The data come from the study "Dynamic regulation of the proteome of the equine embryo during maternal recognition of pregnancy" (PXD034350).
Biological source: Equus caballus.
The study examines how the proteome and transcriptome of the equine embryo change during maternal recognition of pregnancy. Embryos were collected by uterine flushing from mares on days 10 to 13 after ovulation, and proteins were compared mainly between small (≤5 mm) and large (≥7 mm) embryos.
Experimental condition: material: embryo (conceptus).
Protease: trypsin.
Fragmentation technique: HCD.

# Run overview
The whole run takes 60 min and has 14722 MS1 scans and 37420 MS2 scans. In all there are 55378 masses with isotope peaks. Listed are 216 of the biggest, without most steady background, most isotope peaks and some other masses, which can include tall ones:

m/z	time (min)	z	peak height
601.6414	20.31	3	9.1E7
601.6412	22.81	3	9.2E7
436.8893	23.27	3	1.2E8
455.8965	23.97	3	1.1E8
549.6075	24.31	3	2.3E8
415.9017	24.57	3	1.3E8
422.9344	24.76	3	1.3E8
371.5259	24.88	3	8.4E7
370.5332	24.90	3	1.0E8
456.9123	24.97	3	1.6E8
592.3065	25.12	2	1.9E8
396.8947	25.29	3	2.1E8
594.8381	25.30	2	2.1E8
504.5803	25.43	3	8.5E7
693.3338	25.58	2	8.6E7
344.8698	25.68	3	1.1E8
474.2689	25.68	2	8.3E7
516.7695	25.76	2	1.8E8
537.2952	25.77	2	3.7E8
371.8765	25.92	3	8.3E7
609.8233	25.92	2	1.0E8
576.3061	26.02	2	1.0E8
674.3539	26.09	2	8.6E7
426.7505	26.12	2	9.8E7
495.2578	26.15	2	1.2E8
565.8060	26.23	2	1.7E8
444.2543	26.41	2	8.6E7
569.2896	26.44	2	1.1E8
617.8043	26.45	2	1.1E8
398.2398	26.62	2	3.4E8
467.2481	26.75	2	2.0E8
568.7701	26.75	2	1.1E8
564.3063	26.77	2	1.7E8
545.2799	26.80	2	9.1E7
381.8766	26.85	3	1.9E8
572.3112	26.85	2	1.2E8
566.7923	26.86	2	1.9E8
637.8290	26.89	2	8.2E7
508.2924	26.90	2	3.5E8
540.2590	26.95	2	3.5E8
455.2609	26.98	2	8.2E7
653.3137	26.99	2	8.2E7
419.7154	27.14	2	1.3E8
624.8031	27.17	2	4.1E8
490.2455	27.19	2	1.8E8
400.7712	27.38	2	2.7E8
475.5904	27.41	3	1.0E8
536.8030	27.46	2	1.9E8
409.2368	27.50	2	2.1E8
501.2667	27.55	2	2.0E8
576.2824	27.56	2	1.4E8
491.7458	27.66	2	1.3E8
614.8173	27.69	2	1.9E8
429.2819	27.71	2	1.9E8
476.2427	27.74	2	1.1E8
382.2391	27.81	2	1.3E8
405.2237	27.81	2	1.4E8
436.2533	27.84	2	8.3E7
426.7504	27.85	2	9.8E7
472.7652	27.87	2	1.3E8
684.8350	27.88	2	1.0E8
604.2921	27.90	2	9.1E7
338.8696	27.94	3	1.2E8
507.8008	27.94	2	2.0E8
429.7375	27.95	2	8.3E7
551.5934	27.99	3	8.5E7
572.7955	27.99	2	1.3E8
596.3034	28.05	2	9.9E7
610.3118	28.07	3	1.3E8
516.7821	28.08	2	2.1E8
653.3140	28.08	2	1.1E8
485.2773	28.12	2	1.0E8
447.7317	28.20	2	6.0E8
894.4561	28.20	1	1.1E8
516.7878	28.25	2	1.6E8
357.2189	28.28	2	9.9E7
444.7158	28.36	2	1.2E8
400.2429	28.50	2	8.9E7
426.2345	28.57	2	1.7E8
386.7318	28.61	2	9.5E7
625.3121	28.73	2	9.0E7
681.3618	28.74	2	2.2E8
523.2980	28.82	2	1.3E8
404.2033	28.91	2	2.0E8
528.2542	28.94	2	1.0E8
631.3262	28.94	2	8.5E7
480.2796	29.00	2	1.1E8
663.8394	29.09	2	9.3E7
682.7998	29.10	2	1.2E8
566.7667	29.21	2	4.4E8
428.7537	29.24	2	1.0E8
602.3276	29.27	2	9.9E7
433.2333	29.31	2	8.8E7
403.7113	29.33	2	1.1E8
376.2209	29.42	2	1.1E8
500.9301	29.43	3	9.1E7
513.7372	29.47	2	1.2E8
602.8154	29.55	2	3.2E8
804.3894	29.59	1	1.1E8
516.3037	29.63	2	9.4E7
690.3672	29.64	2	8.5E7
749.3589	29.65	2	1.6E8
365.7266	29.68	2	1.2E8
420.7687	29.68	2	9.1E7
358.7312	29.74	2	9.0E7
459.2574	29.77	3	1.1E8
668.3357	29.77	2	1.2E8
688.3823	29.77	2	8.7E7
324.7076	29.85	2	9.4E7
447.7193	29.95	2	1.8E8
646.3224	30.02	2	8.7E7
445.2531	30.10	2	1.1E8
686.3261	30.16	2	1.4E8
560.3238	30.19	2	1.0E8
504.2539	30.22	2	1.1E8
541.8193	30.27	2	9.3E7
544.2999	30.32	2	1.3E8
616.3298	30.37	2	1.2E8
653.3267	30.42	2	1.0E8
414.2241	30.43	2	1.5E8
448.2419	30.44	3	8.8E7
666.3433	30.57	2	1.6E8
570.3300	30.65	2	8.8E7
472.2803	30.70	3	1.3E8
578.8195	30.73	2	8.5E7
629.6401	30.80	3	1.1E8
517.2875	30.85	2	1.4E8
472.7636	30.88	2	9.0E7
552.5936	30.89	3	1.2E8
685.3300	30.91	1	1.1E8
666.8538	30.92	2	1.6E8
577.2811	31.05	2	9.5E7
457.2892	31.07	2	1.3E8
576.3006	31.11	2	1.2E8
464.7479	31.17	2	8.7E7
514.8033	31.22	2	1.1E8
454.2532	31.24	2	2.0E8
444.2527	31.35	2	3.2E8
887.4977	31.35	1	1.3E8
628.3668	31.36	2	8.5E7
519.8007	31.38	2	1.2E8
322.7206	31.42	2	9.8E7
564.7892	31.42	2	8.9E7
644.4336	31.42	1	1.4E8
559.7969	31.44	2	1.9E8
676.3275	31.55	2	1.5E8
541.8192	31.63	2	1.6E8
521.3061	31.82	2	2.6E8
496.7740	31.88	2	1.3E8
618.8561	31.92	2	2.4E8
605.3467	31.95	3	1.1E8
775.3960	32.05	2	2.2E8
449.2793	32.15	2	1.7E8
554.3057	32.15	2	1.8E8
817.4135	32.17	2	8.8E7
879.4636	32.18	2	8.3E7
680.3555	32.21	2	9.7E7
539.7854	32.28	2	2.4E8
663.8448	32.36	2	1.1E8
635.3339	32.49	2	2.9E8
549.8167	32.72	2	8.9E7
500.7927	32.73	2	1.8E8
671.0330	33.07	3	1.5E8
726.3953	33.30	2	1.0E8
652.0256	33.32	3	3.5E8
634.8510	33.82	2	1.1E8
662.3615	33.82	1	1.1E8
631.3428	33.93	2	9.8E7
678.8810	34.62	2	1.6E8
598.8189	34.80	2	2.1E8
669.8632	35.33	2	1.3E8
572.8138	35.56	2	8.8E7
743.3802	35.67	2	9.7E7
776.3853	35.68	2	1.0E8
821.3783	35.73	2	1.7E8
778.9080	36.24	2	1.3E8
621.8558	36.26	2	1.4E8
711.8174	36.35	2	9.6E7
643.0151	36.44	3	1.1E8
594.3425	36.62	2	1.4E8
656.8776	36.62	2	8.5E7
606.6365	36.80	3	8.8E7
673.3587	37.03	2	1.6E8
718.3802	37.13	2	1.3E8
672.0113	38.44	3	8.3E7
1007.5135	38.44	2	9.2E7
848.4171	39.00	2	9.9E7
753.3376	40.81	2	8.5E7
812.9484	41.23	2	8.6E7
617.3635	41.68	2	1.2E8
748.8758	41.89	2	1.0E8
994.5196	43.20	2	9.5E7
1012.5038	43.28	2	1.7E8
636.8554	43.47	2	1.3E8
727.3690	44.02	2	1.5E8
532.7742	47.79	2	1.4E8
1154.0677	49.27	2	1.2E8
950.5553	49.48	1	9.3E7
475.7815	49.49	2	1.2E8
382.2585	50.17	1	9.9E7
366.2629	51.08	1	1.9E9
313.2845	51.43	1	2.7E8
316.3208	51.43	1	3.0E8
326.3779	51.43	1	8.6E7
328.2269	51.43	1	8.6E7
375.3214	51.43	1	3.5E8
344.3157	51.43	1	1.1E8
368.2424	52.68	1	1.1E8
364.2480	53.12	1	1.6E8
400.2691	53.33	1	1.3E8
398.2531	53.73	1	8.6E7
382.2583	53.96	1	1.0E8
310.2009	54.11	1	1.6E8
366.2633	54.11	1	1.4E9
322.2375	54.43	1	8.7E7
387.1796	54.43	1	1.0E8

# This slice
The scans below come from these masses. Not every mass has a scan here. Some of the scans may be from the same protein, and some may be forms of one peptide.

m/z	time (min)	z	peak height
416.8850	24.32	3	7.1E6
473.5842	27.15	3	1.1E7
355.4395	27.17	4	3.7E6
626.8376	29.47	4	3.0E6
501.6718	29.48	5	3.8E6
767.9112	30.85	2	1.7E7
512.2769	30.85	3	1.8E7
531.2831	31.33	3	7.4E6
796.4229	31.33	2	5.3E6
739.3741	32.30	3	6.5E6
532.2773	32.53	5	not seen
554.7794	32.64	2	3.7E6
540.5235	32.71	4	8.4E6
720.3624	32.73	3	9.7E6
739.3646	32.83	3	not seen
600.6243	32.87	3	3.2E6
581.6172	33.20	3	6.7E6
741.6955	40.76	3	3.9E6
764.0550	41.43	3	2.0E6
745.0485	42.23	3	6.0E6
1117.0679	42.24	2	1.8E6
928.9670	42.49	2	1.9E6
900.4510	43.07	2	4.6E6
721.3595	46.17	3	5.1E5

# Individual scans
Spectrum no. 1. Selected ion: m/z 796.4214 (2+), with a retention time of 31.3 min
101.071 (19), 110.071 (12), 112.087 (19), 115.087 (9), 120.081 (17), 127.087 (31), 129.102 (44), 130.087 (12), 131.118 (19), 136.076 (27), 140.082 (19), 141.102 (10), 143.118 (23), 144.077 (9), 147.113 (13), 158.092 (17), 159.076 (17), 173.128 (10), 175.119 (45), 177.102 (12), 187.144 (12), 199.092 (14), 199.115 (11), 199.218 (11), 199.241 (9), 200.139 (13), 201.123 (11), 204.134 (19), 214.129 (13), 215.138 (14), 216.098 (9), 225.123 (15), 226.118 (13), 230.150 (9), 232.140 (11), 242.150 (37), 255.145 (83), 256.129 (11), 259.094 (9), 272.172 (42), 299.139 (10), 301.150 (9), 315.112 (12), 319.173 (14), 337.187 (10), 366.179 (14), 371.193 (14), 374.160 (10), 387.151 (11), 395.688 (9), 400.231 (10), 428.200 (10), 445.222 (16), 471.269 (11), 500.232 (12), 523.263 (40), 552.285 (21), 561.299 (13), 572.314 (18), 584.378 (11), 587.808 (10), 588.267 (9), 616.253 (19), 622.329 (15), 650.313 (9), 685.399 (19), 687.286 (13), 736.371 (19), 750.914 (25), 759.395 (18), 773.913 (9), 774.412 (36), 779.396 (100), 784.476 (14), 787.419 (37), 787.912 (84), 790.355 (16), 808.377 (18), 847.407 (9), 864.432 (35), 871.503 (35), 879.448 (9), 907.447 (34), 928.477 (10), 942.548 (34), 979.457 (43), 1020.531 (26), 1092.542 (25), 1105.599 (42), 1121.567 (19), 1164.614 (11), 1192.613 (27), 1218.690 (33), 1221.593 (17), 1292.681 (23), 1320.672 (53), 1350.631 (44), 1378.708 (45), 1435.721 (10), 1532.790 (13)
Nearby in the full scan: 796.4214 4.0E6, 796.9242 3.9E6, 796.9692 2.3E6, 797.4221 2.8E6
Fragment annotation: precursor-NH3(2+) 787.912, y2-NH3 255.145, b11 1320.672, y1 175.119, y12 1378.708, y10 1105.599, y2 272.172, precursor-H2O(2+) 787.419, y8 871.503, b7 907.447, y9 942.548, y11 1218.690, immonium Y 136.076, b10 1192.613, b8 1020.531, a11 1292.681, b9-H2O(2+) 552.285, b9 1121.567, immonium Q 101.071, y6 685.399, immonium R-NH3 112.087, y5 572.314, b6 808.377, int. AS 159.076, y1-NH3 158.092, b7-H2O(2+) 445.222, y7 784.476, int. LT 215.138, b1 214.129, int. QP 226.118, b9(2+) 561.299, int. LT-CO 187.144, y4 471.269, a10 1164.614, b2 374.160, y3 400.231, b10-H2O(2+) 587.808, int. TAQ 301.150, b6-H2O(2+) 395.688, a7 879.448, b4 650.313
First choice: [Carbamidomethyl]-RC[Carbamidomethyl]LYASVLTAQPR
Est. probability: 0.90

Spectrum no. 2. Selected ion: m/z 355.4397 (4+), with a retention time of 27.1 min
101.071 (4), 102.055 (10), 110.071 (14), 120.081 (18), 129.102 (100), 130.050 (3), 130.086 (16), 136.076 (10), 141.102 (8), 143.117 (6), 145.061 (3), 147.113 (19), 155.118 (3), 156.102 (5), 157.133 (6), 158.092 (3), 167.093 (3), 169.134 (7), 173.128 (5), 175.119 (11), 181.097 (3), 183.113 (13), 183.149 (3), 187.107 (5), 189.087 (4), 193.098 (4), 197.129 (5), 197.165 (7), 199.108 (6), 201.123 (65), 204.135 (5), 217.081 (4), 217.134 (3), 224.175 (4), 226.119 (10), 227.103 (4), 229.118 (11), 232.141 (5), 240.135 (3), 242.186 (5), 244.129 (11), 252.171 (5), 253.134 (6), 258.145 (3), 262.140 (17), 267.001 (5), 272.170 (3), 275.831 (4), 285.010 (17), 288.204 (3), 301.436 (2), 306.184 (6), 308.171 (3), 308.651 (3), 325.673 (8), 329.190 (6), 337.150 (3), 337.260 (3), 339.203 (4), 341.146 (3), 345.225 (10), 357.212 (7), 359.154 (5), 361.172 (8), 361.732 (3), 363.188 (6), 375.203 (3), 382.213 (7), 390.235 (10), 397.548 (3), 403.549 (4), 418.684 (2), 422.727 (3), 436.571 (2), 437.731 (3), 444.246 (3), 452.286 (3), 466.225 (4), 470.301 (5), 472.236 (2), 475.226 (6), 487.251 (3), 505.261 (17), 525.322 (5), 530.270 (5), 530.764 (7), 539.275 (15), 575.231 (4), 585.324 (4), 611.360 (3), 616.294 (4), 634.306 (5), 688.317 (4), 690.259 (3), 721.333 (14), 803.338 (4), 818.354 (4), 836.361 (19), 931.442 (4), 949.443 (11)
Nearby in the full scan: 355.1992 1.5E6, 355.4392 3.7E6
Fragment annotation: y1-H2O 129.102, a2 201.123, y1 147.113, y7 836.361, y2 262.140, y4 505.261, y1-NH3 130.086, y9(2+) 539.275, y6 721.333, b2 229.118, y2-H2O 244.129, y8 949.443, y3 390.235, immonium E 102.055, y6(2+) 361.172, y9-NH3(2+) 530.764, int. DIK 357.212, y8(2+) 475.226, y4(2+) 253.134, y9-H2O(2+) 530.270, y3-NH3(2+) 187.107, int. DKD 359.154, b4 470.301, y5 634.306, y8-H2O 931.442, y5-H2O 616.294, y8-H2O(2+) 466.225, y7-H2O 818.354, y10(3+) 397.548, y5-H2O(2+) 308.651, b4-H2O 452.286, int. KLDS 444.246, y4-H2O 487.251, y7(2+) 418.684
First choice: LDIKLDSEDKDK
Est. probability: 0.99

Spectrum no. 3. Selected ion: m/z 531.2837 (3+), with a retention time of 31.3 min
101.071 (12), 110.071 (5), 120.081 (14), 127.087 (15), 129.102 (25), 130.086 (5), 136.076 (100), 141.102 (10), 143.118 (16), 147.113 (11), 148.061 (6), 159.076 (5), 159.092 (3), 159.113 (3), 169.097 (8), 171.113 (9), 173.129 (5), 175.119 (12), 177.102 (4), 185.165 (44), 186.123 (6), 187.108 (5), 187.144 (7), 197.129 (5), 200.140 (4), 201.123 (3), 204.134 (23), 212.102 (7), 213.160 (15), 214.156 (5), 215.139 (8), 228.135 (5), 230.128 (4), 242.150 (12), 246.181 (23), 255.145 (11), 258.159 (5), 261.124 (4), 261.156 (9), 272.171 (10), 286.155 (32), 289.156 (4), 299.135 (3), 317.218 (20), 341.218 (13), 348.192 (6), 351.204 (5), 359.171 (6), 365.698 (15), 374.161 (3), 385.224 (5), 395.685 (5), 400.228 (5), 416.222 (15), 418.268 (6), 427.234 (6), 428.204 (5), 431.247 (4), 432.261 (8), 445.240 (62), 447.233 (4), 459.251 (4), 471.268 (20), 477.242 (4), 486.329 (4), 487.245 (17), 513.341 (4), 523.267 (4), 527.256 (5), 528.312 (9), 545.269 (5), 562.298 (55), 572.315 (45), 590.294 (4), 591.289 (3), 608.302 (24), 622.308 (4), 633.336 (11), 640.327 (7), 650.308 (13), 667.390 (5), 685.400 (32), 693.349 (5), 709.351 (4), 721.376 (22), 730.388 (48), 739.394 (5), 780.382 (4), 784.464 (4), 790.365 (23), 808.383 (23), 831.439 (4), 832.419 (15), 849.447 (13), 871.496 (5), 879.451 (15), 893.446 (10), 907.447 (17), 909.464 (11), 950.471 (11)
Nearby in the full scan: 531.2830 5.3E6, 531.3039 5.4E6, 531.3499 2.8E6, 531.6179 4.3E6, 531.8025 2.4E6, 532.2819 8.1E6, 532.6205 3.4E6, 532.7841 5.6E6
The same neutral mass as scan 1, at another charge and at about the same time. Shared peaks include that scan's y1, y2, y3, y4, y5, y6, y7 and y8.
Fragment annotation: immonium Y 136.076, y5 572.315, y6 685.400, b6-H2O 790.365, b6 808.383, y4 471.268, b3 487.245, b7 907.447, a7 879.451, b4 650.308, immonium Q 101.071, y1 175.119, y2-NH3 255.145, y2 272.171, int. LYA 348.192, y6-H2O 667.390, y8 871.496, b6-H2O(2+) 395.685, y3 400.228, a6 780.382, y7 784.464, a3 459.251, b2 374.161
First choice: [Carbamidomethyl]-RC[Carbamidomethyl]LYASVLTAQPR
Est. probability: 0.70
Close rivals: something else (0.30)

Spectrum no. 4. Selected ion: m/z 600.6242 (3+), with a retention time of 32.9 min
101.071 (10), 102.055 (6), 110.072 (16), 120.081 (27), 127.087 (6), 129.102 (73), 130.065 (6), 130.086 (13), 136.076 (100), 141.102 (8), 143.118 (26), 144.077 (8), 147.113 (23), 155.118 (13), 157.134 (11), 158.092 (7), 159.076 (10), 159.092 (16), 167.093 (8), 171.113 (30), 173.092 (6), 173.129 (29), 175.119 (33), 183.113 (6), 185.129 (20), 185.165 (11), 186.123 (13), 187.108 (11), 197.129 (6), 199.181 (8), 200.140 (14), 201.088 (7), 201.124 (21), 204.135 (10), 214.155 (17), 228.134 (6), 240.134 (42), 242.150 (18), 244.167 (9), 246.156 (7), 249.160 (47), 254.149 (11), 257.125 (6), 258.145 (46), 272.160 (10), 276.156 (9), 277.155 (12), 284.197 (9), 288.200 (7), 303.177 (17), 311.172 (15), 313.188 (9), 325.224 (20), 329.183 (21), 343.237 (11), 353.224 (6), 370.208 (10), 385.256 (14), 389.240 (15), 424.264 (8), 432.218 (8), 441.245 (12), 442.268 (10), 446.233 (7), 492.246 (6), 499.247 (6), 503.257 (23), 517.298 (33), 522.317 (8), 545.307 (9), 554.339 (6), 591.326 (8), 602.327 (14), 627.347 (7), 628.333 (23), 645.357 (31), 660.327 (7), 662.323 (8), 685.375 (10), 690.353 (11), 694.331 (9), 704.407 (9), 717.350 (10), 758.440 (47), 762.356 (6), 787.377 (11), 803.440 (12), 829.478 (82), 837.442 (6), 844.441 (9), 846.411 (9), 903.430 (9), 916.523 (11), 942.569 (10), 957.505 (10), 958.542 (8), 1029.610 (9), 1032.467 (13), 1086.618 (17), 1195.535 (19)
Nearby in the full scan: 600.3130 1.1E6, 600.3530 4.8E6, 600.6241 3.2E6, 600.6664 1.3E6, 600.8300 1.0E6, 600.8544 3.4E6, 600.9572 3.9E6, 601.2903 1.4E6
Fragment annotation: immonium Y 136.076, a2 249.160, y1 175.119, y4 503.257, int. AEK 329.183, y9 1195.535, immonium W 159.092, int. AEK-H2O 311.172, y5 602.327, y8 1032.467, b2 277.155, y6 717.350, int. LAEK 442.268, y7 903.430, y3 432.218, y10(2+) 662.323, y1-NH3 158.092, y2 246.156, int. AEKY 492.246, immonium E 102.055, y12(2+) 762.356
First choice: YLAEKYEWDVAE[Carbamidomethyl]AR
Est. probability: 0.70
Close rivals: something else (0.30)

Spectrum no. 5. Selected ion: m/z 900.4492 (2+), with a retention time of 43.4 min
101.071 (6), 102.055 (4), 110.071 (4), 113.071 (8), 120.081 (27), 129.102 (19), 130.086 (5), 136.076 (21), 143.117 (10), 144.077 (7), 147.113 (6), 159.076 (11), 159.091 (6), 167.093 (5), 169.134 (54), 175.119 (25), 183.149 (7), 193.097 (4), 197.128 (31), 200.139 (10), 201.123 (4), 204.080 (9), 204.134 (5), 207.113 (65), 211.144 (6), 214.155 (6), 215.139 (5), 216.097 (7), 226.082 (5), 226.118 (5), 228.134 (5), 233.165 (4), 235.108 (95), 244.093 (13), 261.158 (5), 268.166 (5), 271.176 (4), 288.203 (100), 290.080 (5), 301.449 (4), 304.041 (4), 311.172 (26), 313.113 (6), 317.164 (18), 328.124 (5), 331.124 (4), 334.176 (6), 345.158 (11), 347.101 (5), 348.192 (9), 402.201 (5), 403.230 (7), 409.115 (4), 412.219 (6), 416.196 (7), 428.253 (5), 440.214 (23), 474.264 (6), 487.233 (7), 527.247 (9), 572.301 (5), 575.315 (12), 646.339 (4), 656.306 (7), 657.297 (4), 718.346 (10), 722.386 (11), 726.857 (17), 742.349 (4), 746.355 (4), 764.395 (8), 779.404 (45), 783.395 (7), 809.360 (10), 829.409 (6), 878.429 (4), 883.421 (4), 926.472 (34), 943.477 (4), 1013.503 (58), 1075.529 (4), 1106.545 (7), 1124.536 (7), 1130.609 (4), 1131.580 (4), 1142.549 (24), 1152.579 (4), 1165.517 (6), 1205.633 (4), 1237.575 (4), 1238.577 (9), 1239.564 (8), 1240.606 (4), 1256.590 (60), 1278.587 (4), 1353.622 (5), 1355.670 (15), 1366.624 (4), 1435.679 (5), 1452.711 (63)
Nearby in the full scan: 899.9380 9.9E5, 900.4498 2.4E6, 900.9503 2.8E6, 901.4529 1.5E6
Fragment annotation: y2 288.203, b2 235.108, a2 207.113, y13 1452.711, y11 1256.590, y9 1013.503, int. PV-CO 169.134, y7 779.404, y8 926.472, int. PV 197.128, immonium F 120.081, int. PVN 311.172, y1 175.119, y10 1142.549, int. PVNE 440.214, immonium Y 136.076, y13(2+) 726.857, y12 1355.670, int. NE 244.093, y5 575.315, y6 722.386, y13-NH3(2+) 718.346, int. PVNES 527.247, b3 348.192, y11-H2O 1238.577, y11-NH3 1239.564, y10-H2O 1124.536, int. NE-CO 216.097, y14(2+) 783.395, int. LP-CO 183.149, y3 403.230, int. LP 211.144, int. NES-H2O 313.113, y4 474.264, y13-NH3 1435.679, int. NE-H2O 226.082, int. NES 331.124, y2-NH3 271.176, immonium E 102.055
First choice: AYLPVNESFGFTADLR
Est. probability: 0.99

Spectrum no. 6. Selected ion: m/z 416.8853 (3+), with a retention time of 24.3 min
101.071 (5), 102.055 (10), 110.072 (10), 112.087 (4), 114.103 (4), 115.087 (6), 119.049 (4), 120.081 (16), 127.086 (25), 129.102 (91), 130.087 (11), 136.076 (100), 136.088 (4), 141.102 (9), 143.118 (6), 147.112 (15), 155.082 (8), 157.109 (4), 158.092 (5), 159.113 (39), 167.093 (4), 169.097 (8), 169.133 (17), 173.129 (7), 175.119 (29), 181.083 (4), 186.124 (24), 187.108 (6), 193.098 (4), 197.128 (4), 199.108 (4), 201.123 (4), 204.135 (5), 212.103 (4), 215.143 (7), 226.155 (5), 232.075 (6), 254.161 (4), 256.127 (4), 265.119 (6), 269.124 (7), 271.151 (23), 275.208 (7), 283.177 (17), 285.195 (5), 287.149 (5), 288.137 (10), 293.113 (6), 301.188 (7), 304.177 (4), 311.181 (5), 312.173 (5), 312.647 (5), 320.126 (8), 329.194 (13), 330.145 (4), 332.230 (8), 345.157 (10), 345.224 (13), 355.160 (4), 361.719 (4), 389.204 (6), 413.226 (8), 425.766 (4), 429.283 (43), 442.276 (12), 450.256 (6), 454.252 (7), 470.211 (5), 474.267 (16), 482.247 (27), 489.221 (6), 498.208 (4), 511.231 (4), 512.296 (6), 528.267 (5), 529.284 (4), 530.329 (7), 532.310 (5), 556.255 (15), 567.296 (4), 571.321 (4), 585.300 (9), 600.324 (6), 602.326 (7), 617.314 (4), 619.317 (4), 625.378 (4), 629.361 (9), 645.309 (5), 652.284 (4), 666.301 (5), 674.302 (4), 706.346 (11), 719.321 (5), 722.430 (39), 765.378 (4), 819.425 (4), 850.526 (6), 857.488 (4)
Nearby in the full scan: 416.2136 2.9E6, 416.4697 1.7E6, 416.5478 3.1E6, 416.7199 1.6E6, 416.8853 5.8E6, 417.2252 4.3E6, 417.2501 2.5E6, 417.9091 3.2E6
Fragment annotation: immonium Y 136.076, a1 129.102, y4 429.283, int. PGK 283.177, b5 556.255, y1 147.112, y1-NH3 130.087, b2 288.137, b3 345.157, y3 332.230, int. GPN 269.124, y2 275.208, y4(2+) 215.143, y5 530.329, b6 719.321, int. TPG 256.127
First choice: [Carbamyl]-IMGPNYTPGKK
Est. probability: 0.85
Close rivals: something else (0.15)

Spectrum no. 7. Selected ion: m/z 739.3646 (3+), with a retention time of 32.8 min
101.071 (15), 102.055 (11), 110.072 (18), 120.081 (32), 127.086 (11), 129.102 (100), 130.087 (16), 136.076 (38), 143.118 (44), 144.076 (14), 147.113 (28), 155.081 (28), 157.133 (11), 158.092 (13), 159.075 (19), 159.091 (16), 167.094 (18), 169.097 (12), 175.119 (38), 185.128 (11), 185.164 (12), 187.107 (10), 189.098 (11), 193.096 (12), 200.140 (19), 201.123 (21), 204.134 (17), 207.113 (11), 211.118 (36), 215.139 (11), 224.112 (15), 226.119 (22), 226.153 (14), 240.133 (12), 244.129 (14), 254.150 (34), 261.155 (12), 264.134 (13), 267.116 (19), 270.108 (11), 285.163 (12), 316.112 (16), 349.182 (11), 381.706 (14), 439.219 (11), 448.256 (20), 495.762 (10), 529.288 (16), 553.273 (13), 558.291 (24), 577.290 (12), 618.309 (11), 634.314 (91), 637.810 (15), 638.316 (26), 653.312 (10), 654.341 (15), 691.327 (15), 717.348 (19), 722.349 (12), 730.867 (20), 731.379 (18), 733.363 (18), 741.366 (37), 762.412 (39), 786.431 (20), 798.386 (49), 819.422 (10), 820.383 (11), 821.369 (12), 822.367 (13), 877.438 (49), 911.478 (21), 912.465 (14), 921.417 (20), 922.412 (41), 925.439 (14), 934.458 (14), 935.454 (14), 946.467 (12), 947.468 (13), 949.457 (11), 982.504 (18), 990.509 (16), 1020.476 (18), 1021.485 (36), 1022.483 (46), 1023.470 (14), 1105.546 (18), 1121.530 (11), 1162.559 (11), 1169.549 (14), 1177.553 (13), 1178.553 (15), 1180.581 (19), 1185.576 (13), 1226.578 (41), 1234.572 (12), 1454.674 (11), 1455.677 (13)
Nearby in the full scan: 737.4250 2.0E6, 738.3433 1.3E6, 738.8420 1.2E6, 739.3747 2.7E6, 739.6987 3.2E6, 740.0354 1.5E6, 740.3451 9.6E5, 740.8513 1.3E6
Fragment annotation: y6 634.314, b7 798.386, y8 877.438, b11 1226.578, y7 762.412, y1 175.119, b6 741.366, b19(2+) 1021.485, immonium F 120.081, b8 911.478, y4 448.256, y10 1105.546, precursor-H2O(3+) 733.363, b9 982.504, b4 529.288, y9 990.509, int. AED 316.112, a1 101.071, b17-H2O(2+) 925.439, b17(2+) 934.458, y7(2+) 381.706, y10(2+) 553.273, y1-NH3 158.092, b13 13C 1455.677, y11 1234.572, b2 285.163, y5 577.290, int. PDG 270.108, y3 349.182, y8(2+) 439.219, b13 1454.674, immonium E 102.055, y9(2+) 495.762, y12(2+) 653.312
First choice: [Carbamidomethyl]-ARPFPDGLAEDIDKGEVSSR
Est. probability: 0.55
Close rivals: ARPFPD[Carbamidomethyl]GLAEDIDKGEVSSR (0.05); something else (0.40)
Same sequence; the site is what is uncertain.

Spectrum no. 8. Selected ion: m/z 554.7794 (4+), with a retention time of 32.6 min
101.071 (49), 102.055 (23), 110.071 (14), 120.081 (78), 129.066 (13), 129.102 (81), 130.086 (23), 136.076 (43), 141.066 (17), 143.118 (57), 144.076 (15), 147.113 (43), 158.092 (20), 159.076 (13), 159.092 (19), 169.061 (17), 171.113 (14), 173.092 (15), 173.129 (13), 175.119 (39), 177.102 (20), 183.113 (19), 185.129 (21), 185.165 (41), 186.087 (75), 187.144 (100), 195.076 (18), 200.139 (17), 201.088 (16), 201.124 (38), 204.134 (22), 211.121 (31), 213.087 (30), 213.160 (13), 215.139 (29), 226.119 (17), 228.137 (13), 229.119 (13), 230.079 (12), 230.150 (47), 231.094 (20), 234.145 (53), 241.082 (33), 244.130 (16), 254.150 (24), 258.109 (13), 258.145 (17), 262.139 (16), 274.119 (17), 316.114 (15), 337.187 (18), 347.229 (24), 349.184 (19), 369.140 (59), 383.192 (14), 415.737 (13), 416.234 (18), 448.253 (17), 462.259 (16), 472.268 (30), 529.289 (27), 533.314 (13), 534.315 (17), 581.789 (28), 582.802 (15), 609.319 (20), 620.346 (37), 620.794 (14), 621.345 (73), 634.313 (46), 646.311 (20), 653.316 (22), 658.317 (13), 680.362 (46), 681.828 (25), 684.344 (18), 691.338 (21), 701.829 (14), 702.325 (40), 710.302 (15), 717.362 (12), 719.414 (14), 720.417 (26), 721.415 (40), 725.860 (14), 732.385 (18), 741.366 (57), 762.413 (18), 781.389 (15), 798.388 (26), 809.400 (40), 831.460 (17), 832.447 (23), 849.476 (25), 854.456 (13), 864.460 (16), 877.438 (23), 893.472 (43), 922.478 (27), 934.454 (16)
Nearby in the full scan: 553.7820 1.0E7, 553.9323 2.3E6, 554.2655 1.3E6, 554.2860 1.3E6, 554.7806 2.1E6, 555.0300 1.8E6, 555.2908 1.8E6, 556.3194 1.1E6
Fragment annotation: immonium F 120.081, b7 741.366, y6 634.313, y1 175.119, b2-NH3 211.121, b4 472.268, y10(2+) 581.789, y12(2+) 681.828, immonium E 102.055, y8 877.438, y1-NH3 158.092, y11(2+) 646.311, y3 349.184, y7 762.413, b6 684.344, y4 448.253, b17(2+) 934.454, b8 854.456
First choice: ARPFPDGLAED[Carbamidomethyl]IDKGEVSSR
Est. probability: 0.50
Close rivals: ARPFPDGLAEDID[Carbamidomethyl]KGEVSSR (0.15); something else (0.35)
Same sequence; the site is what is uncertain.

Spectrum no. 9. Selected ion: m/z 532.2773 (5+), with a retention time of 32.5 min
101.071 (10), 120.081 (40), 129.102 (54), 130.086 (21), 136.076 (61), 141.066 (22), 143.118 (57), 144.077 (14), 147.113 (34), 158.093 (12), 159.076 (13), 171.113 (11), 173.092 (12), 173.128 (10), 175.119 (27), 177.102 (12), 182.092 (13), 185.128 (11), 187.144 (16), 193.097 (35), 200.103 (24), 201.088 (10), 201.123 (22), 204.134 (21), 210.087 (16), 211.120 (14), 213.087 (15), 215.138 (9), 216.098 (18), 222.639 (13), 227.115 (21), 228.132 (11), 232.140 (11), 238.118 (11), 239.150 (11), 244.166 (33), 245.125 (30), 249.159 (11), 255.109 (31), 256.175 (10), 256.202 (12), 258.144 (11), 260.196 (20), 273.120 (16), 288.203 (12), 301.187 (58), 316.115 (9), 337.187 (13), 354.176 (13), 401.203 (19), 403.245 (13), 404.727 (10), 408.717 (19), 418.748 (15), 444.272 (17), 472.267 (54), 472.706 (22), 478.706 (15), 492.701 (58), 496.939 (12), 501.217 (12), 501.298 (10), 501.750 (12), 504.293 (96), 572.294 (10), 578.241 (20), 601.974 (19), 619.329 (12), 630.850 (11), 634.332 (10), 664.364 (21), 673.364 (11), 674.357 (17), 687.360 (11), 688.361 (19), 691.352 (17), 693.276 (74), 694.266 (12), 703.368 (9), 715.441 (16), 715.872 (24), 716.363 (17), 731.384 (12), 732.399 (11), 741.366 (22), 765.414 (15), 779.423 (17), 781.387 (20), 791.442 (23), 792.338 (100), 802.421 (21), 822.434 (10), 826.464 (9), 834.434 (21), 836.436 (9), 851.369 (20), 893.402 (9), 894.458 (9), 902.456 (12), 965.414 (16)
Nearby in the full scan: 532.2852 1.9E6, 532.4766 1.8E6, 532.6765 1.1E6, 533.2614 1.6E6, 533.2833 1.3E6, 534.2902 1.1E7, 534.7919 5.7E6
Fragment annotation: y1-H2O 129.102, b4 472.267, immonium F 120.081, y1 147.113, b7 741.366, y1-NH3 130.086, y14(2+) 802.421, y2 260.196, y12(2+) 688.361, y16(3+) 601.974, a4 444.272, b2-NH3 211.120, y16(2+) 902.456, y13(3+) 496.939, y11(2+) 630.850, immonium Q 101.071, b8-H2O 836.436
First choice: ARPFPDGLAEDIDKGEVSSRQELK
Est. probability: 0.90

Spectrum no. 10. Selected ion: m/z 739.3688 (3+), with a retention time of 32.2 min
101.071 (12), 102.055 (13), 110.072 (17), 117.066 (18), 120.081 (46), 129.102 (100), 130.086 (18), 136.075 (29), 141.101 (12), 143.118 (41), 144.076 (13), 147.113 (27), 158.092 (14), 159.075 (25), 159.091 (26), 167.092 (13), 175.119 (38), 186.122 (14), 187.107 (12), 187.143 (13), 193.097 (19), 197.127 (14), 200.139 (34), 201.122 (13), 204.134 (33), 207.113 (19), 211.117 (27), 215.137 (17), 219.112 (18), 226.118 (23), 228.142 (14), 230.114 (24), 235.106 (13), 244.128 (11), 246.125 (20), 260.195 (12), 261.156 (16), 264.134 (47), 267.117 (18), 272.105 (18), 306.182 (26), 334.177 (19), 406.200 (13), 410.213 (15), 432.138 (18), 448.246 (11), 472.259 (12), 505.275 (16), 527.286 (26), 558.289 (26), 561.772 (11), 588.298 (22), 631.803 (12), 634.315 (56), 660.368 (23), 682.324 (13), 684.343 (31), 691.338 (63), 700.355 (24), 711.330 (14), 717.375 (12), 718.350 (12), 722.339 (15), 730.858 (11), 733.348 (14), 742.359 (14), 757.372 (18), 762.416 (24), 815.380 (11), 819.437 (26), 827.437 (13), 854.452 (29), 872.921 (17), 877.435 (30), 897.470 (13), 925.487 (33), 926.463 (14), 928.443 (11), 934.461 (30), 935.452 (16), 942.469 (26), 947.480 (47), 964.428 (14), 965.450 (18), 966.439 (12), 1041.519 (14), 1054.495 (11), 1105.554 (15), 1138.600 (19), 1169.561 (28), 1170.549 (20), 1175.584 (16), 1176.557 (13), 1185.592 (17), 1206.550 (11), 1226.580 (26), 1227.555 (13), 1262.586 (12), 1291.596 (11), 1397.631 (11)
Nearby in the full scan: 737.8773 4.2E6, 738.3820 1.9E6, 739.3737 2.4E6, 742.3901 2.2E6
Fragment annotation: y6 634.315, immonium F 120.081, y1 175.119, b9 925.487, b6 684.343, y8 877.435, b17(2+) 934.461, b8 854.452, b2-NH3 211.117, b11 1226.580, y7 762.416, y16(2+) 872.921, y10 1105.554, y1-NH3 158.092, b2 228.142, immonium E 102.055, b4 472.259, y4 448.246, y11 1291.596, y15-H2O(2+) 815.380
First choice: ARPFPDGLAE[Carbamidomethyl]DIDKGEVSSR
Est. probability: 0.45
Close rivals: ARPFPDGLAEDIDKGE[Carbamidomethyl]VSSR (0.15); ARPFPDGLAED[Carbamidomethyl]IDKGEVSSR (0.10); something else (0.30)
Same sequence; the site is what is uncertain.

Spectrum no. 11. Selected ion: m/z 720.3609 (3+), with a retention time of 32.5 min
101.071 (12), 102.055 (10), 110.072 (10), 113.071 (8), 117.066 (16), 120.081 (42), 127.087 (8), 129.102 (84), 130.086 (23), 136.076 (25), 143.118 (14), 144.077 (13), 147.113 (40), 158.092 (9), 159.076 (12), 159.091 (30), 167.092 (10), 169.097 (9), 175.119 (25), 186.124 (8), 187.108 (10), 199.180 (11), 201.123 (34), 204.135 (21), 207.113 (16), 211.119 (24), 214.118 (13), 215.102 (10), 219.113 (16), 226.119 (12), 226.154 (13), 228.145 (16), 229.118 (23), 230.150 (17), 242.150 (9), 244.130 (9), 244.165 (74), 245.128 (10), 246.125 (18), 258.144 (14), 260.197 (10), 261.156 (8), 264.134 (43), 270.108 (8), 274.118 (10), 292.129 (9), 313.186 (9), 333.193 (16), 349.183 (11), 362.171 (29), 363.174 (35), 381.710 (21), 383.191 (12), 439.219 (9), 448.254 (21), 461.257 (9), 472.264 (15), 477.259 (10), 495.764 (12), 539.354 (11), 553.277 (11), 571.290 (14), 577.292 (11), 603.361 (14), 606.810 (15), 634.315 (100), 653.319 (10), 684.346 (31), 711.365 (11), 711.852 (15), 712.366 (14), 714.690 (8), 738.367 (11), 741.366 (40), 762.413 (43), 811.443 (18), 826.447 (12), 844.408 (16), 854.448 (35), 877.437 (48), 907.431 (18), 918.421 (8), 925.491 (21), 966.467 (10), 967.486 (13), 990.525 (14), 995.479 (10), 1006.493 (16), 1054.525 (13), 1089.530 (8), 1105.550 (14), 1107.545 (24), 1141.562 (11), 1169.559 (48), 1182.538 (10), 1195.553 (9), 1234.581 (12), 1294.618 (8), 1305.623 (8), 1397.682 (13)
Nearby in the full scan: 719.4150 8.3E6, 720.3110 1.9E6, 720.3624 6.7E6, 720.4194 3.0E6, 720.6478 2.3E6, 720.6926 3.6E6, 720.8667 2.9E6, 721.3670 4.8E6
Against scan 9, the neutral mass is about 498.29 Da lighter. Recurring here: scan 9's b4 and b7. Shifted by that mass, divided by the ion's charge: that scan's y11(2+) to 381.710 (y7(2+) here), y12(2+) to 439.219 (y8(2+) here), y14(2+) to 553.277 (y10(2+) here), y16(2+) to 653.319 (y12(2+) here).
Fragment annotation: y6 634.315, y8 877.437, b11 1169.559, y7 762.413, immonium F 120.081, b7 741.366, b8 854.448, b6 684.346, y1 175.119, b2-NH3 211.119, y7(2+) 381.710, y4 448.254, b9 925.491, y16(2+) 844.408, b2 228.145, b4 472.264, y9 990.525, y10 1105.550, b13 1397.682, b10 1054.525, y11 1234.581, int. PDGL 383.191, y9(2+) 495.764, a11 1141.562, y3 349.183, y5 577.292, y10(2+) 553.277, y14(2+) 738.367, y12(2+) 653.319, y18(2+) 966.467, immonium E 102.055, y2-NH3 245.128, int. GLA 242.150, y8(2+) 439.219, y1-NH3 158.092, y12 1305.623, int. PDG 270.108, precursor-NH3(3+) 714.690
First choice: ARPFPDGLAEDIDKGEVSSR
Est. probability: 0.99

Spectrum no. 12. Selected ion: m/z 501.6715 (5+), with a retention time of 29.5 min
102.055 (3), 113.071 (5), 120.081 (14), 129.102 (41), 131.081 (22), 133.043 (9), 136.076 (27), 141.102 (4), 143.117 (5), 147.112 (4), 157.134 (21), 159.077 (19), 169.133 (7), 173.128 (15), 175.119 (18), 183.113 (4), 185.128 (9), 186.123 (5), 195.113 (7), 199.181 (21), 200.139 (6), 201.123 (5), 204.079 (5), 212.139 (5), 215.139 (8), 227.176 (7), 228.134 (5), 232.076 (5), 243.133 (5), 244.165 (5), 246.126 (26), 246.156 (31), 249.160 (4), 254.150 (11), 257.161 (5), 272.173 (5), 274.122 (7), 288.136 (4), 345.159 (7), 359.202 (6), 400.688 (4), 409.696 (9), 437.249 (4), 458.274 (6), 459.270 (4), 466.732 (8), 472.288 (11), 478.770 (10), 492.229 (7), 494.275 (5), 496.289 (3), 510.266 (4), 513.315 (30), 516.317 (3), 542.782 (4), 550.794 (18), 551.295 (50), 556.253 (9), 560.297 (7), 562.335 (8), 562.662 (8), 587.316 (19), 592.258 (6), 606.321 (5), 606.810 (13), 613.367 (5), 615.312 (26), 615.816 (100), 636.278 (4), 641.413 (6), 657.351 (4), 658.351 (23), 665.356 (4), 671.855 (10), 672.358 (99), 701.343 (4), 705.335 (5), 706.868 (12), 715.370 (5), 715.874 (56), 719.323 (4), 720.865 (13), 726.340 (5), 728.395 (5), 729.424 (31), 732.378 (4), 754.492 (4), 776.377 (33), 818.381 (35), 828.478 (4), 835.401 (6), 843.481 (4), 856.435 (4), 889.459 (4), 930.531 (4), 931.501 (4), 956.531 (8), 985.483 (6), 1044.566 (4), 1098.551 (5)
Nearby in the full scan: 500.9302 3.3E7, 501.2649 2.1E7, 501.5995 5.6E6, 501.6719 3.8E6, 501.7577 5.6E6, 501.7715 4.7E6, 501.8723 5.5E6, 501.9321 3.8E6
Relative to scan 6, this peptide measures about 1255.69 Da heavier. Recurring here: scan 6's b2, b3, b5 and b6.
Fragment annotation: b11(2+) 615.816, a1 129.102, y4 513.315, immonium Y 136.076, y1 175.119, b11-H2O(2+) 606.810, b5 556.253, y14(3+) 562.335, b3 345.159, b13(3+) 492.229, y5 641.413, y4(2+) 257.161, b6 719.323, b2 288.136, y6 754.492, immonium E 102.055, y4-NH3 496.289
First choice: [Carbamyl]-IMGPNYTPGKKEDLYLKPIQR
Est. probability: 0.90

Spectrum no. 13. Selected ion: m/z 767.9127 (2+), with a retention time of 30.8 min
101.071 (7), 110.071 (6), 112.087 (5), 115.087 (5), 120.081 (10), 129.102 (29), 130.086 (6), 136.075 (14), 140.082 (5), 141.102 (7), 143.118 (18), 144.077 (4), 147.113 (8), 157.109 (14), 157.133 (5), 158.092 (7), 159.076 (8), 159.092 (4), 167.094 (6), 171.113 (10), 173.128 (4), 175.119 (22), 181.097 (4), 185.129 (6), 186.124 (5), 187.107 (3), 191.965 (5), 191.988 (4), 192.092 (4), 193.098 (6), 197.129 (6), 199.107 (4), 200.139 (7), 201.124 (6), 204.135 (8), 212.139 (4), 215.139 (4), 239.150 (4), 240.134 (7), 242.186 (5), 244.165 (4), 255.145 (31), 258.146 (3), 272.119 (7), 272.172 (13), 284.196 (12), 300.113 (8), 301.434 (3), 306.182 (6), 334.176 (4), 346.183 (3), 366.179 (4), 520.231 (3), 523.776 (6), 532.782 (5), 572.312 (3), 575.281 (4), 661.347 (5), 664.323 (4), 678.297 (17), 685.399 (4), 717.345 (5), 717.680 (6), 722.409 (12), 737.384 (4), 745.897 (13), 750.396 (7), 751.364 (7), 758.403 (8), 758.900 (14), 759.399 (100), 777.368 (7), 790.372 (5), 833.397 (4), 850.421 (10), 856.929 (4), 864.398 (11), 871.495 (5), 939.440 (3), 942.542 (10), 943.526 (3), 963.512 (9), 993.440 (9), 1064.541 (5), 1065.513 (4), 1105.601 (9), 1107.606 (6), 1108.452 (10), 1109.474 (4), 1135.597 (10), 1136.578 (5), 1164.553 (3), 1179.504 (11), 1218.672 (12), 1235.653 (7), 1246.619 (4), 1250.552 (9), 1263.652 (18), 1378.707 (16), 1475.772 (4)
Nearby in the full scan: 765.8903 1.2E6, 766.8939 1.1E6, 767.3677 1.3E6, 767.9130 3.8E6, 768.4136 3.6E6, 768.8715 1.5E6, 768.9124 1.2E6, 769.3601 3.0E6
Against scan 1, the neutral mass is about 57.02 Da lighter. Recurring here: that scan's y2, y5, y6, y8, y9, y10, y11 and y12. Moved by the same mass, divided by the ion's charge: scan 1's b6 to 751.364, b7 to 850.421, b8 to 963.512, b9 to 1064.541, b9(2+) to 532.782.
Fragment annotation: precursor-NH3(2+) 759.399, y2-NH3 255.145, y1 175.119, b11 1263.652, y12 1378.707, precursor-H2O(2+) 758.900, y1-H2O 157.109, immonium Y 136.075, y2 272.172, y11 1218.672, b7 850.421, y9 942.542, b10 1135.597, y10 1105.601, b8 963.512, b2-NH3 300.113, int. AS 159.076, a11 1235.653, immonium Q 101.071, b6 751.364, y1-NH3 158.092, int. ASV-H2O 240.134, b9-H2O(2+) 523.776, int. LT-H2O 197.129, immonium R-NH3 112.087, y8 871.495, b9 1064.541, b9(2+) 532.782, b11-NH3 1246.619, y6 685.399, b7-NH3 833.397, b5 664.323, int. LT 215.139, b4-H2O 575.281, y5 572.312, int. SV 187.107, int. ASV 258.146
First choice: RC[Carbamidomethyl]LYASVLTAQPR
Est. probability: 0.99

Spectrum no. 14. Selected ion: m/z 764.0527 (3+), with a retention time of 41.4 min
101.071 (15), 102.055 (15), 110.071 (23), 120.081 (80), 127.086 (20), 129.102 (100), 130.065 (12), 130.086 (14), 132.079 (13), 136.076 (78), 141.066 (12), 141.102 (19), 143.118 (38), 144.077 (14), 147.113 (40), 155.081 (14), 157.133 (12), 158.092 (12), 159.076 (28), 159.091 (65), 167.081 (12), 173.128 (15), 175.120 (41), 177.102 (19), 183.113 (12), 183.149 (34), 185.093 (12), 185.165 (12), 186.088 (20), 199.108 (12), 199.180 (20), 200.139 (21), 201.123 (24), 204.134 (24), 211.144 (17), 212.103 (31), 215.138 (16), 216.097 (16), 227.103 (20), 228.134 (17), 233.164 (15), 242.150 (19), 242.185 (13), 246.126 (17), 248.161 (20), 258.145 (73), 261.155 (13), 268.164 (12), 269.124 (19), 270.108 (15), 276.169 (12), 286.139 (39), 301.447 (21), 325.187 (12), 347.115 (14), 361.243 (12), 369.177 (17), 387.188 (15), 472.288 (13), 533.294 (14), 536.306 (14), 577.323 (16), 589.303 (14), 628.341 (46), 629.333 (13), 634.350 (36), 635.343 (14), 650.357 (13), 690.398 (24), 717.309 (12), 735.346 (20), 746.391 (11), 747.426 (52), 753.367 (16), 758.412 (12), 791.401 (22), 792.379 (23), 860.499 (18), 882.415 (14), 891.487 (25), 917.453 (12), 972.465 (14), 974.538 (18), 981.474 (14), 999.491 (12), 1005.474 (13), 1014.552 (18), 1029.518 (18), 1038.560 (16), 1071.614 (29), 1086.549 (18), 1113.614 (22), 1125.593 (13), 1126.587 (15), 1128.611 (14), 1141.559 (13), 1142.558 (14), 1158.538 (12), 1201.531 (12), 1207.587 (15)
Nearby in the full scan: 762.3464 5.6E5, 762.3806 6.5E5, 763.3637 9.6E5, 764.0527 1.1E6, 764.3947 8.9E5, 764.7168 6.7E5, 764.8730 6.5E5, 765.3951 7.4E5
Fragment annotation: y1-H2O 129.102, immonium F 120.081, y4-H2O(2+) 258.145, immonium W 159.091, y6 747.426, y1 147.113, b4-NH3(2+) 286.139, y5 634.350, y9 1071.614, b6 792.379, y2 248.161, int. GPN 269.124, y7 860.499, y8 974.538, int. LTD[Carbamidomethyl]-H2O 369.177, int. GTG 216.097, int. GPD 270.108, int. LTD[Carbamidomethyl] 387.188, y1-NH3 130.086, y4 533.294, y9(2+) 536.306, y12-NH3(2+) 635.343, y10 1128.611, b2 242.185, int. PNI 325.187, b11-H2O 1201.531, y3 361.243
First choice: KIWC[Carbamidomethyl]FGPDGTGPNILTD[Carbamidomethyl]ITK
Est. probability: 0.90

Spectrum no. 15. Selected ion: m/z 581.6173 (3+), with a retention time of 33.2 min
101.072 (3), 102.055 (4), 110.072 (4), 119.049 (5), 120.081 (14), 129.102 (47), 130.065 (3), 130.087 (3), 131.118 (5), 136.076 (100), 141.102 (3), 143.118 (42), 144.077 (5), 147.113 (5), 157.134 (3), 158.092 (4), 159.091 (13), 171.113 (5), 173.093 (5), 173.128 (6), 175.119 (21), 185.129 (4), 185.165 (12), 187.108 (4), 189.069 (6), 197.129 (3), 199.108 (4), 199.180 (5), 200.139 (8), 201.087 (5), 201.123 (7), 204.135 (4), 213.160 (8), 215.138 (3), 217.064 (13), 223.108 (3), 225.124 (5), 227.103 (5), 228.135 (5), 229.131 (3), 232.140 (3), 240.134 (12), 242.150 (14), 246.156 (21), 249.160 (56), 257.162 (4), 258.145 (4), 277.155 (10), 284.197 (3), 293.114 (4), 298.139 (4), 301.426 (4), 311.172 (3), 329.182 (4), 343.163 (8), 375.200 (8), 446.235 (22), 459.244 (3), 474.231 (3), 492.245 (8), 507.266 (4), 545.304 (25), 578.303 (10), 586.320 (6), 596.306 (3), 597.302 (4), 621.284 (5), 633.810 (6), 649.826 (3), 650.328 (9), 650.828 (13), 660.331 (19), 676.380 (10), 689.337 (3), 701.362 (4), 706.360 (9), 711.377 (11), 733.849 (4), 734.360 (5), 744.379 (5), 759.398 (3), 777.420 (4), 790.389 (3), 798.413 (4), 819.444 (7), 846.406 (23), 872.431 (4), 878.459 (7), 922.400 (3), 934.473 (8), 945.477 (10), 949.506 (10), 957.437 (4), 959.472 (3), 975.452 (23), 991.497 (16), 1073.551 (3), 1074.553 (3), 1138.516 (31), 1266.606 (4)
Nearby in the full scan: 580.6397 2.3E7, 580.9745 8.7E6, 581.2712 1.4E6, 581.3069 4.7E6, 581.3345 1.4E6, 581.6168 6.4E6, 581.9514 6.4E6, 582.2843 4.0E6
Fragment annotation: immonium Y 136.076, a2 249.160, int. VA-CO 143.118, y9 1138.516, y5 545.304, y8 975.452, y7 846.406, y4 446.235, y1 175.119, y2 246.156, y6 660.331, immonium W 159.091, int. EK-H2O 240.134, b2 277.155, int. AEKY 492.245, y3 375.200, y10(2+) 633.810, int. AE-CO 173.093, int. AE 201.087, int. VA 171.113, int. AEK 329.182, int. LA 185.129, y12(2+) 733.849, y1-NH3 158.092, y8-H2O 957.437, y10 1266.606, int. YE 293.114, immonium E 102.055, int. EK 258.145, y13(2+) 790.389, y2-NH3 229.131, int. AEK-H2O 311.172, int. LA-CO 157.134
First choice: YLAEKYEWDVAEAR
Est. probability: 0.99

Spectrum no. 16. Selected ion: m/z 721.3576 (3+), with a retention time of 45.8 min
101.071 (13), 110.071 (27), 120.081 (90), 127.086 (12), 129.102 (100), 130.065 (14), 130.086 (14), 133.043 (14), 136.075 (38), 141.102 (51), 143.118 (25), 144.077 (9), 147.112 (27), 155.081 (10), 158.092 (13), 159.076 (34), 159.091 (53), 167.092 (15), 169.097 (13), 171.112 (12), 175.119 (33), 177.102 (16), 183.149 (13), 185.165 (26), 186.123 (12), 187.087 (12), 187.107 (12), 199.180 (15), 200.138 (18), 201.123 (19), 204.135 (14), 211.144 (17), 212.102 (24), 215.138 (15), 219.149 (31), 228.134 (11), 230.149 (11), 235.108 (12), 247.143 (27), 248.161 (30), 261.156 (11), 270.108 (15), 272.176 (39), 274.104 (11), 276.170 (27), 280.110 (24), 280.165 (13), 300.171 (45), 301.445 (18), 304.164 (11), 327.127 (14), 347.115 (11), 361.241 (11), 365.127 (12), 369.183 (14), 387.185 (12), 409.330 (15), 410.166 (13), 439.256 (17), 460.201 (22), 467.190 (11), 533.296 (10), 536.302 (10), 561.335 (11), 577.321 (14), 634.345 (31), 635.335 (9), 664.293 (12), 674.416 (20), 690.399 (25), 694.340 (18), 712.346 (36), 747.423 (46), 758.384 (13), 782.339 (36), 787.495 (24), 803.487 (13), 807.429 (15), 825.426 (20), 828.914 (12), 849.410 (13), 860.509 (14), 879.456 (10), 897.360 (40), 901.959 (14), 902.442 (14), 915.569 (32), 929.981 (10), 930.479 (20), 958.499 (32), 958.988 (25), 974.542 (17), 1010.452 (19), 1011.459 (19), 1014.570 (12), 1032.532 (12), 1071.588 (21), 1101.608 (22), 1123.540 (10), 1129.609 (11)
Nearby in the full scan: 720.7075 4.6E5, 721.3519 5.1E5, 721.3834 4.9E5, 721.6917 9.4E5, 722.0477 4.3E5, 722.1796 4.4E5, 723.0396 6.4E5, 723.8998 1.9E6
Against scan 14, the neutral mass is about 128.09 Da lighter. Recurring here: scan 14's y2, y3, y4, y5, y6, y7, y8 and y9(2+). Shifted by that mass: that scan's b6 to 664.293 (b5 here).
Fragment annotation: y1-H2O 129.102, immonium F 120.081, immonium W 159.091, y6 747.423, b2 300.171, a2 272.176, y5 634.345, y2 248.161, y1 147.112, b3 460.201, y9 1071.588, y8 974.542, int. GPD 270.108, y1-NH3 130.086, int. GPDG 327.127, immonium C(cam) 133.043, y7 860.509, b5 664.293, int. C[Carbamidomethyl]FG 365.127, int. LTD[Carbamidomethyl] 387.185, y3 361.241, int. DGT 274.104, y2-H2O 230.149, y4 533.296, y9(2+) 536.302, y12-NH3(2+) 635.335
First choice: IWC[Carbamidomethyl]FGPDGTGPNILTD[Carbamidomethyl]ITK
Est. probability: 0.75
Close rivals: something else (0.25)

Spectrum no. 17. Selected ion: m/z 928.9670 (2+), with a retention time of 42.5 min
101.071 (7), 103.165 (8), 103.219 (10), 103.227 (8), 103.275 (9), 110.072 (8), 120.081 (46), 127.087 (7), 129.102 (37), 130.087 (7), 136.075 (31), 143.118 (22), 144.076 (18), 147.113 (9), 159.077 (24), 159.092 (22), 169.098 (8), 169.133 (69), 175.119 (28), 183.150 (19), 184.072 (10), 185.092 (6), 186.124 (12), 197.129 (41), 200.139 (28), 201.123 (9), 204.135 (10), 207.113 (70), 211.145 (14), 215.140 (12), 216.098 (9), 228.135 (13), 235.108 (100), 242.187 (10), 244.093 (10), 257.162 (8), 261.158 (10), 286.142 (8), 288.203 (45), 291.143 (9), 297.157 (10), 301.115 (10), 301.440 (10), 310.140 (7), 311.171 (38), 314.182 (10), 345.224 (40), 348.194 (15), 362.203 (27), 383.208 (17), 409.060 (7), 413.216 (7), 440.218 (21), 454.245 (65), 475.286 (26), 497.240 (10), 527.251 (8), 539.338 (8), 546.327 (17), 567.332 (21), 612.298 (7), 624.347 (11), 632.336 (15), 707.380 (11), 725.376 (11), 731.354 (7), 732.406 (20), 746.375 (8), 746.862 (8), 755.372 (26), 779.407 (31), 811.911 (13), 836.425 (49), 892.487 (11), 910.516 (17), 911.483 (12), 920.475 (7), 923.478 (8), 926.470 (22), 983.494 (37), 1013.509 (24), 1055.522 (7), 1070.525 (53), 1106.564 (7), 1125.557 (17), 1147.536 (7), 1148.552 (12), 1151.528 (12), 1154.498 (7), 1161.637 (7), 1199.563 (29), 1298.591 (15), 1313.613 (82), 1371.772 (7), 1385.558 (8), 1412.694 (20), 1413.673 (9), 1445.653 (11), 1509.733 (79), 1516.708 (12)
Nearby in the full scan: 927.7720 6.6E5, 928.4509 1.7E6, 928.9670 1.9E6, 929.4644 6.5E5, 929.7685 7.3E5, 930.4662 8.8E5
Relative to scan 5, this peptide measures about 57.04 Da heavier. The peaks in common include that scan's b2, b3, y1 and y2. Moved by the same mass: scan 5's y5 to 632.336, y6 to 779.407, y7 to 836.425, y8 to 983.494, y9 to 1070.525.
Fragment annotation: b2 235.108, y11 1313.613, y13 1509.733, a2 207.113, int. PV-CO 169.133, y9 1070.525, y7 836.425, immonium F 120.081, y2 288.203, int. PV 197.129, int. PVN 311.171, y8 983.494, immonium Y 136.075, y6 779.407, y10 1199.563, y1 175.119, y13(2+) 755.372, int. LP-CO 183.150, y5 632.336, b3 348.194, int. LP 211.145, y14(2+) 811.911, int. NE 244.093, int. NE-CO 216.098, int. D[Carbamidomethyl]L 286.142, y13-NH3(2+) 746.862, y9-NH3(2+) 527.251
First choice: AYLPVNESFGFTAD[Carbamidomethyl]LR
Est. probability: 0.70
Close rivals: something else (0.30)

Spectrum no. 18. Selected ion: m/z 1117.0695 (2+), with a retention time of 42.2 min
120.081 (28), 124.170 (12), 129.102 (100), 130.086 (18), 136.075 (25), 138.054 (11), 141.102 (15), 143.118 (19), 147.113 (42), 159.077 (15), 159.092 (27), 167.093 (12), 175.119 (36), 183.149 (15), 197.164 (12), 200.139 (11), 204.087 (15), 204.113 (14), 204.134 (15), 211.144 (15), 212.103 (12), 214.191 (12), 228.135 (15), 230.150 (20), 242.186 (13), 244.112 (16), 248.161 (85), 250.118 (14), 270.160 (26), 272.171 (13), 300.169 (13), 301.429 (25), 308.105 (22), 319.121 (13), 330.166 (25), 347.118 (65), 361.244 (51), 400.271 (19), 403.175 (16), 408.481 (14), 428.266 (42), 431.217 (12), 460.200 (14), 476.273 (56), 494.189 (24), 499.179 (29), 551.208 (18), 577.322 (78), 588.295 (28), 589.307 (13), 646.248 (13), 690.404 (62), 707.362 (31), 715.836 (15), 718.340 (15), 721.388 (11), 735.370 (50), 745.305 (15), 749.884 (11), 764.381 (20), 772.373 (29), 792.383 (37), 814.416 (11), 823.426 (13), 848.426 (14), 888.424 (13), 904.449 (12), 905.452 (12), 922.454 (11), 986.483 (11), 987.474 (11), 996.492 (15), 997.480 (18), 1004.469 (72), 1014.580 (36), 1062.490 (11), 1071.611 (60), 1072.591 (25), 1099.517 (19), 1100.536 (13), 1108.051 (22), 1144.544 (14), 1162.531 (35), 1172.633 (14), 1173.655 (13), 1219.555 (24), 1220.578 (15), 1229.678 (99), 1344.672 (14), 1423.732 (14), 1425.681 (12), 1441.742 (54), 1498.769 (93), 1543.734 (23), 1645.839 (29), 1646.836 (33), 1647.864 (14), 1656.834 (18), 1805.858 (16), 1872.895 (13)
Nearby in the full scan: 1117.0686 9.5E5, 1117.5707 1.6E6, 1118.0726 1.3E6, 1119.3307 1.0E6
Against scan 14, the neutral mass is about 57.01 Da lighter. Recurring here: scan 14's b2, b6, y1, y2 and y3. Moved by the same mass: that scan's y4 to 476.273, y6 to 690.404, y9 to 1014.580, y10 to 1071.611.
Fragment annotation: y1-H2O 129.102, y12 1229.678, y15 1498.769, y2 248.161, y5 577.322, b8 1004.469, int. WC[Carbamidomethyl] 347.118, y6 690.404, y10 1071.611, y4 476.273, y14 1441.742, y3 361.244, b5 735.370, y1 147.113, b3 428.266, b6 792.383, y9 1014.580, b10 1162.531, y16 13C 1646.836, y16 1645.839, b14(2+) 772.373, immonium F 120.081, b4 588.295, immonium W 159.092, int. LTD 330.166, b11 1219.555, int. WC[Carbamidomethyl]F 494.189, b14 1543.734, int. C[Carbamidomethyl]F 308.105, precursor-H2O(2+) 1108.051, y2-H2O 230.150, a3 400.271, y1-NH3 130.086, int. WC[Carbamidomethyl]FG 551.208, b15 1656.834, y17 1805.858, b13(2+) 715.836, int. GT 159.077, b5-NH3 718.340, y18(2+) 996.492, int. NI 228.135, y14-H2O 1423.732, y11 1172.633, int. IWC[Carbamidomethyl] 460.200, b10-H2O 1144.544, b2 242.186, int. IW 300.169, y16(2+) 823.426, int. WC[Carbamidomethyl]-CO 319.121, b17 1872.895, int. PN 212.103, int. TDIT 431.217, a2 214.191, y14(2+) 721.388, y18-H2O(2+) 987.474, y15(2+) 749.884, y16-H2O(2+) 814.416, int. NI-CO 200.139
First choice: KIWC[Carbamidomethyl]FGPDGTGPNILTDITK
Est. probability: 0.99

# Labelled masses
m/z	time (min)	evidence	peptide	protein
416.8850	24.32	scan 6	[Carbamyl]-IMGPNYTPGKK	EEF2
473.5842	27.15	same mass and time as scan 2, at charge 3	LDIKLDSEDKDK	EEF2
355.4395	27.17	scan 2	LDIKLDSEDKDK	EEF2
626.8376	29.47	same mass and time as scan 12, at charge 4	[Carbamyl]-IMGPNYTPGKKEDLYLKPIQR	EEF2
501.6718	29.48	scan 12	[Carbamyl]-IMGPNYTPGKKEDLYLKPIQR	EEF2
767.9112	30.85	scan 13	RC[Carbamidomethyl]LYASVLTAQPR	EEF2
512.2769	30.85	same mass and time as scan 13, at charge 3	RC[Carbamidomethyl]LYASVLTAQPR	EEF2
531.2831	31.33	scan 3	[Carbamidomethyl]-RC[Carbamidomethyl]LYASVLTAQPR (uncertain)	EEF2, if the peptide is right
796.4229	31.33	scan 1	[Carbamidomethyl]-RC[Carbamidomethyl]LYASVLTAQPR	EEF2
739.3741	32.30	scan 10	ARPFPDGLAE[Carbamidomethyl]DIDKGEVSSR (only a guess)	EEF2, if the peptide is right
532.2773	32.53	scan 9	ARPFPDGLAEDIDKGEVSSRQELK	EEF2
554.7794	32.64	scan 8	ARPFPDGLAED[Carbamidomethyl]IDKGEVSSR (only a guess)	EEF2, if the peptide is right
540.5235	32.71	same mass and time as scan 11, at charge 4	ARPFPDGLAEDIDKGEVSSR	EEF2
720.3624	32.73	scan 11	ARPFPDGLAEDIDKGEVSSR	EEF2
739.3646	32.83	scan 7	[Carbamidomethyl]-ARPFPDGLAEDIDKGEVSSR (uncertain)	EEF2, if the peptide is right
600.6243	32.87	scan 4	YLAEKYEWDVAE[Carbamidomethyl]AR (uncertain)	EEF2, if the peptide is right
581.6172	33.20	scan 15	YLAEKYEWDVAEAR	EEF2
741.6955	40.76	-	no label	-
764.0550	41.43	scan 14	KIWC[Carbamidomethyl]FGPDGTGPNILTD[Carbamidomethyl]ITK	EEF2
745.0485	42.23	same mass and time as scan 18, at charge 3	KIWC[Carbamidomethyl]FGPDGTGPNILTDITK	EEF2
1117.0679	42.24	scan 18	KIWC[Carbamidomethyl]FGPDGTGPNILTDITK	EEF2
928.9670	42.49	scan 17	AYLPVNESFGFTAD[Carbamidomethyl]LR (uncertain)	EEF2, if the peptide is right
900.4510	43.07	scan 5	AYLPVNESFGFTADLR	EEF2
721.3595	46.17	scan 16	IWC[Carbamidomethyl]FGPDGTGPNILTD[Carbamidomethyl]ITK (uncertain)	EEF2, if the peptide is right

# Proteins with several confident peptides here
- Scans 1, 2, 5, 6, 9, 11, 12, 13, 14, 15 and 18: 9 peptides of Elongation factor 2 (EEF2, F6UUS3). These scans cover residues 319-330, 429-449, 606-629, 634-667, 727-739 and 786-801 of its 886 residues. Scans 3, 4, 7, 8, 10, 16 and 17 may belong here too.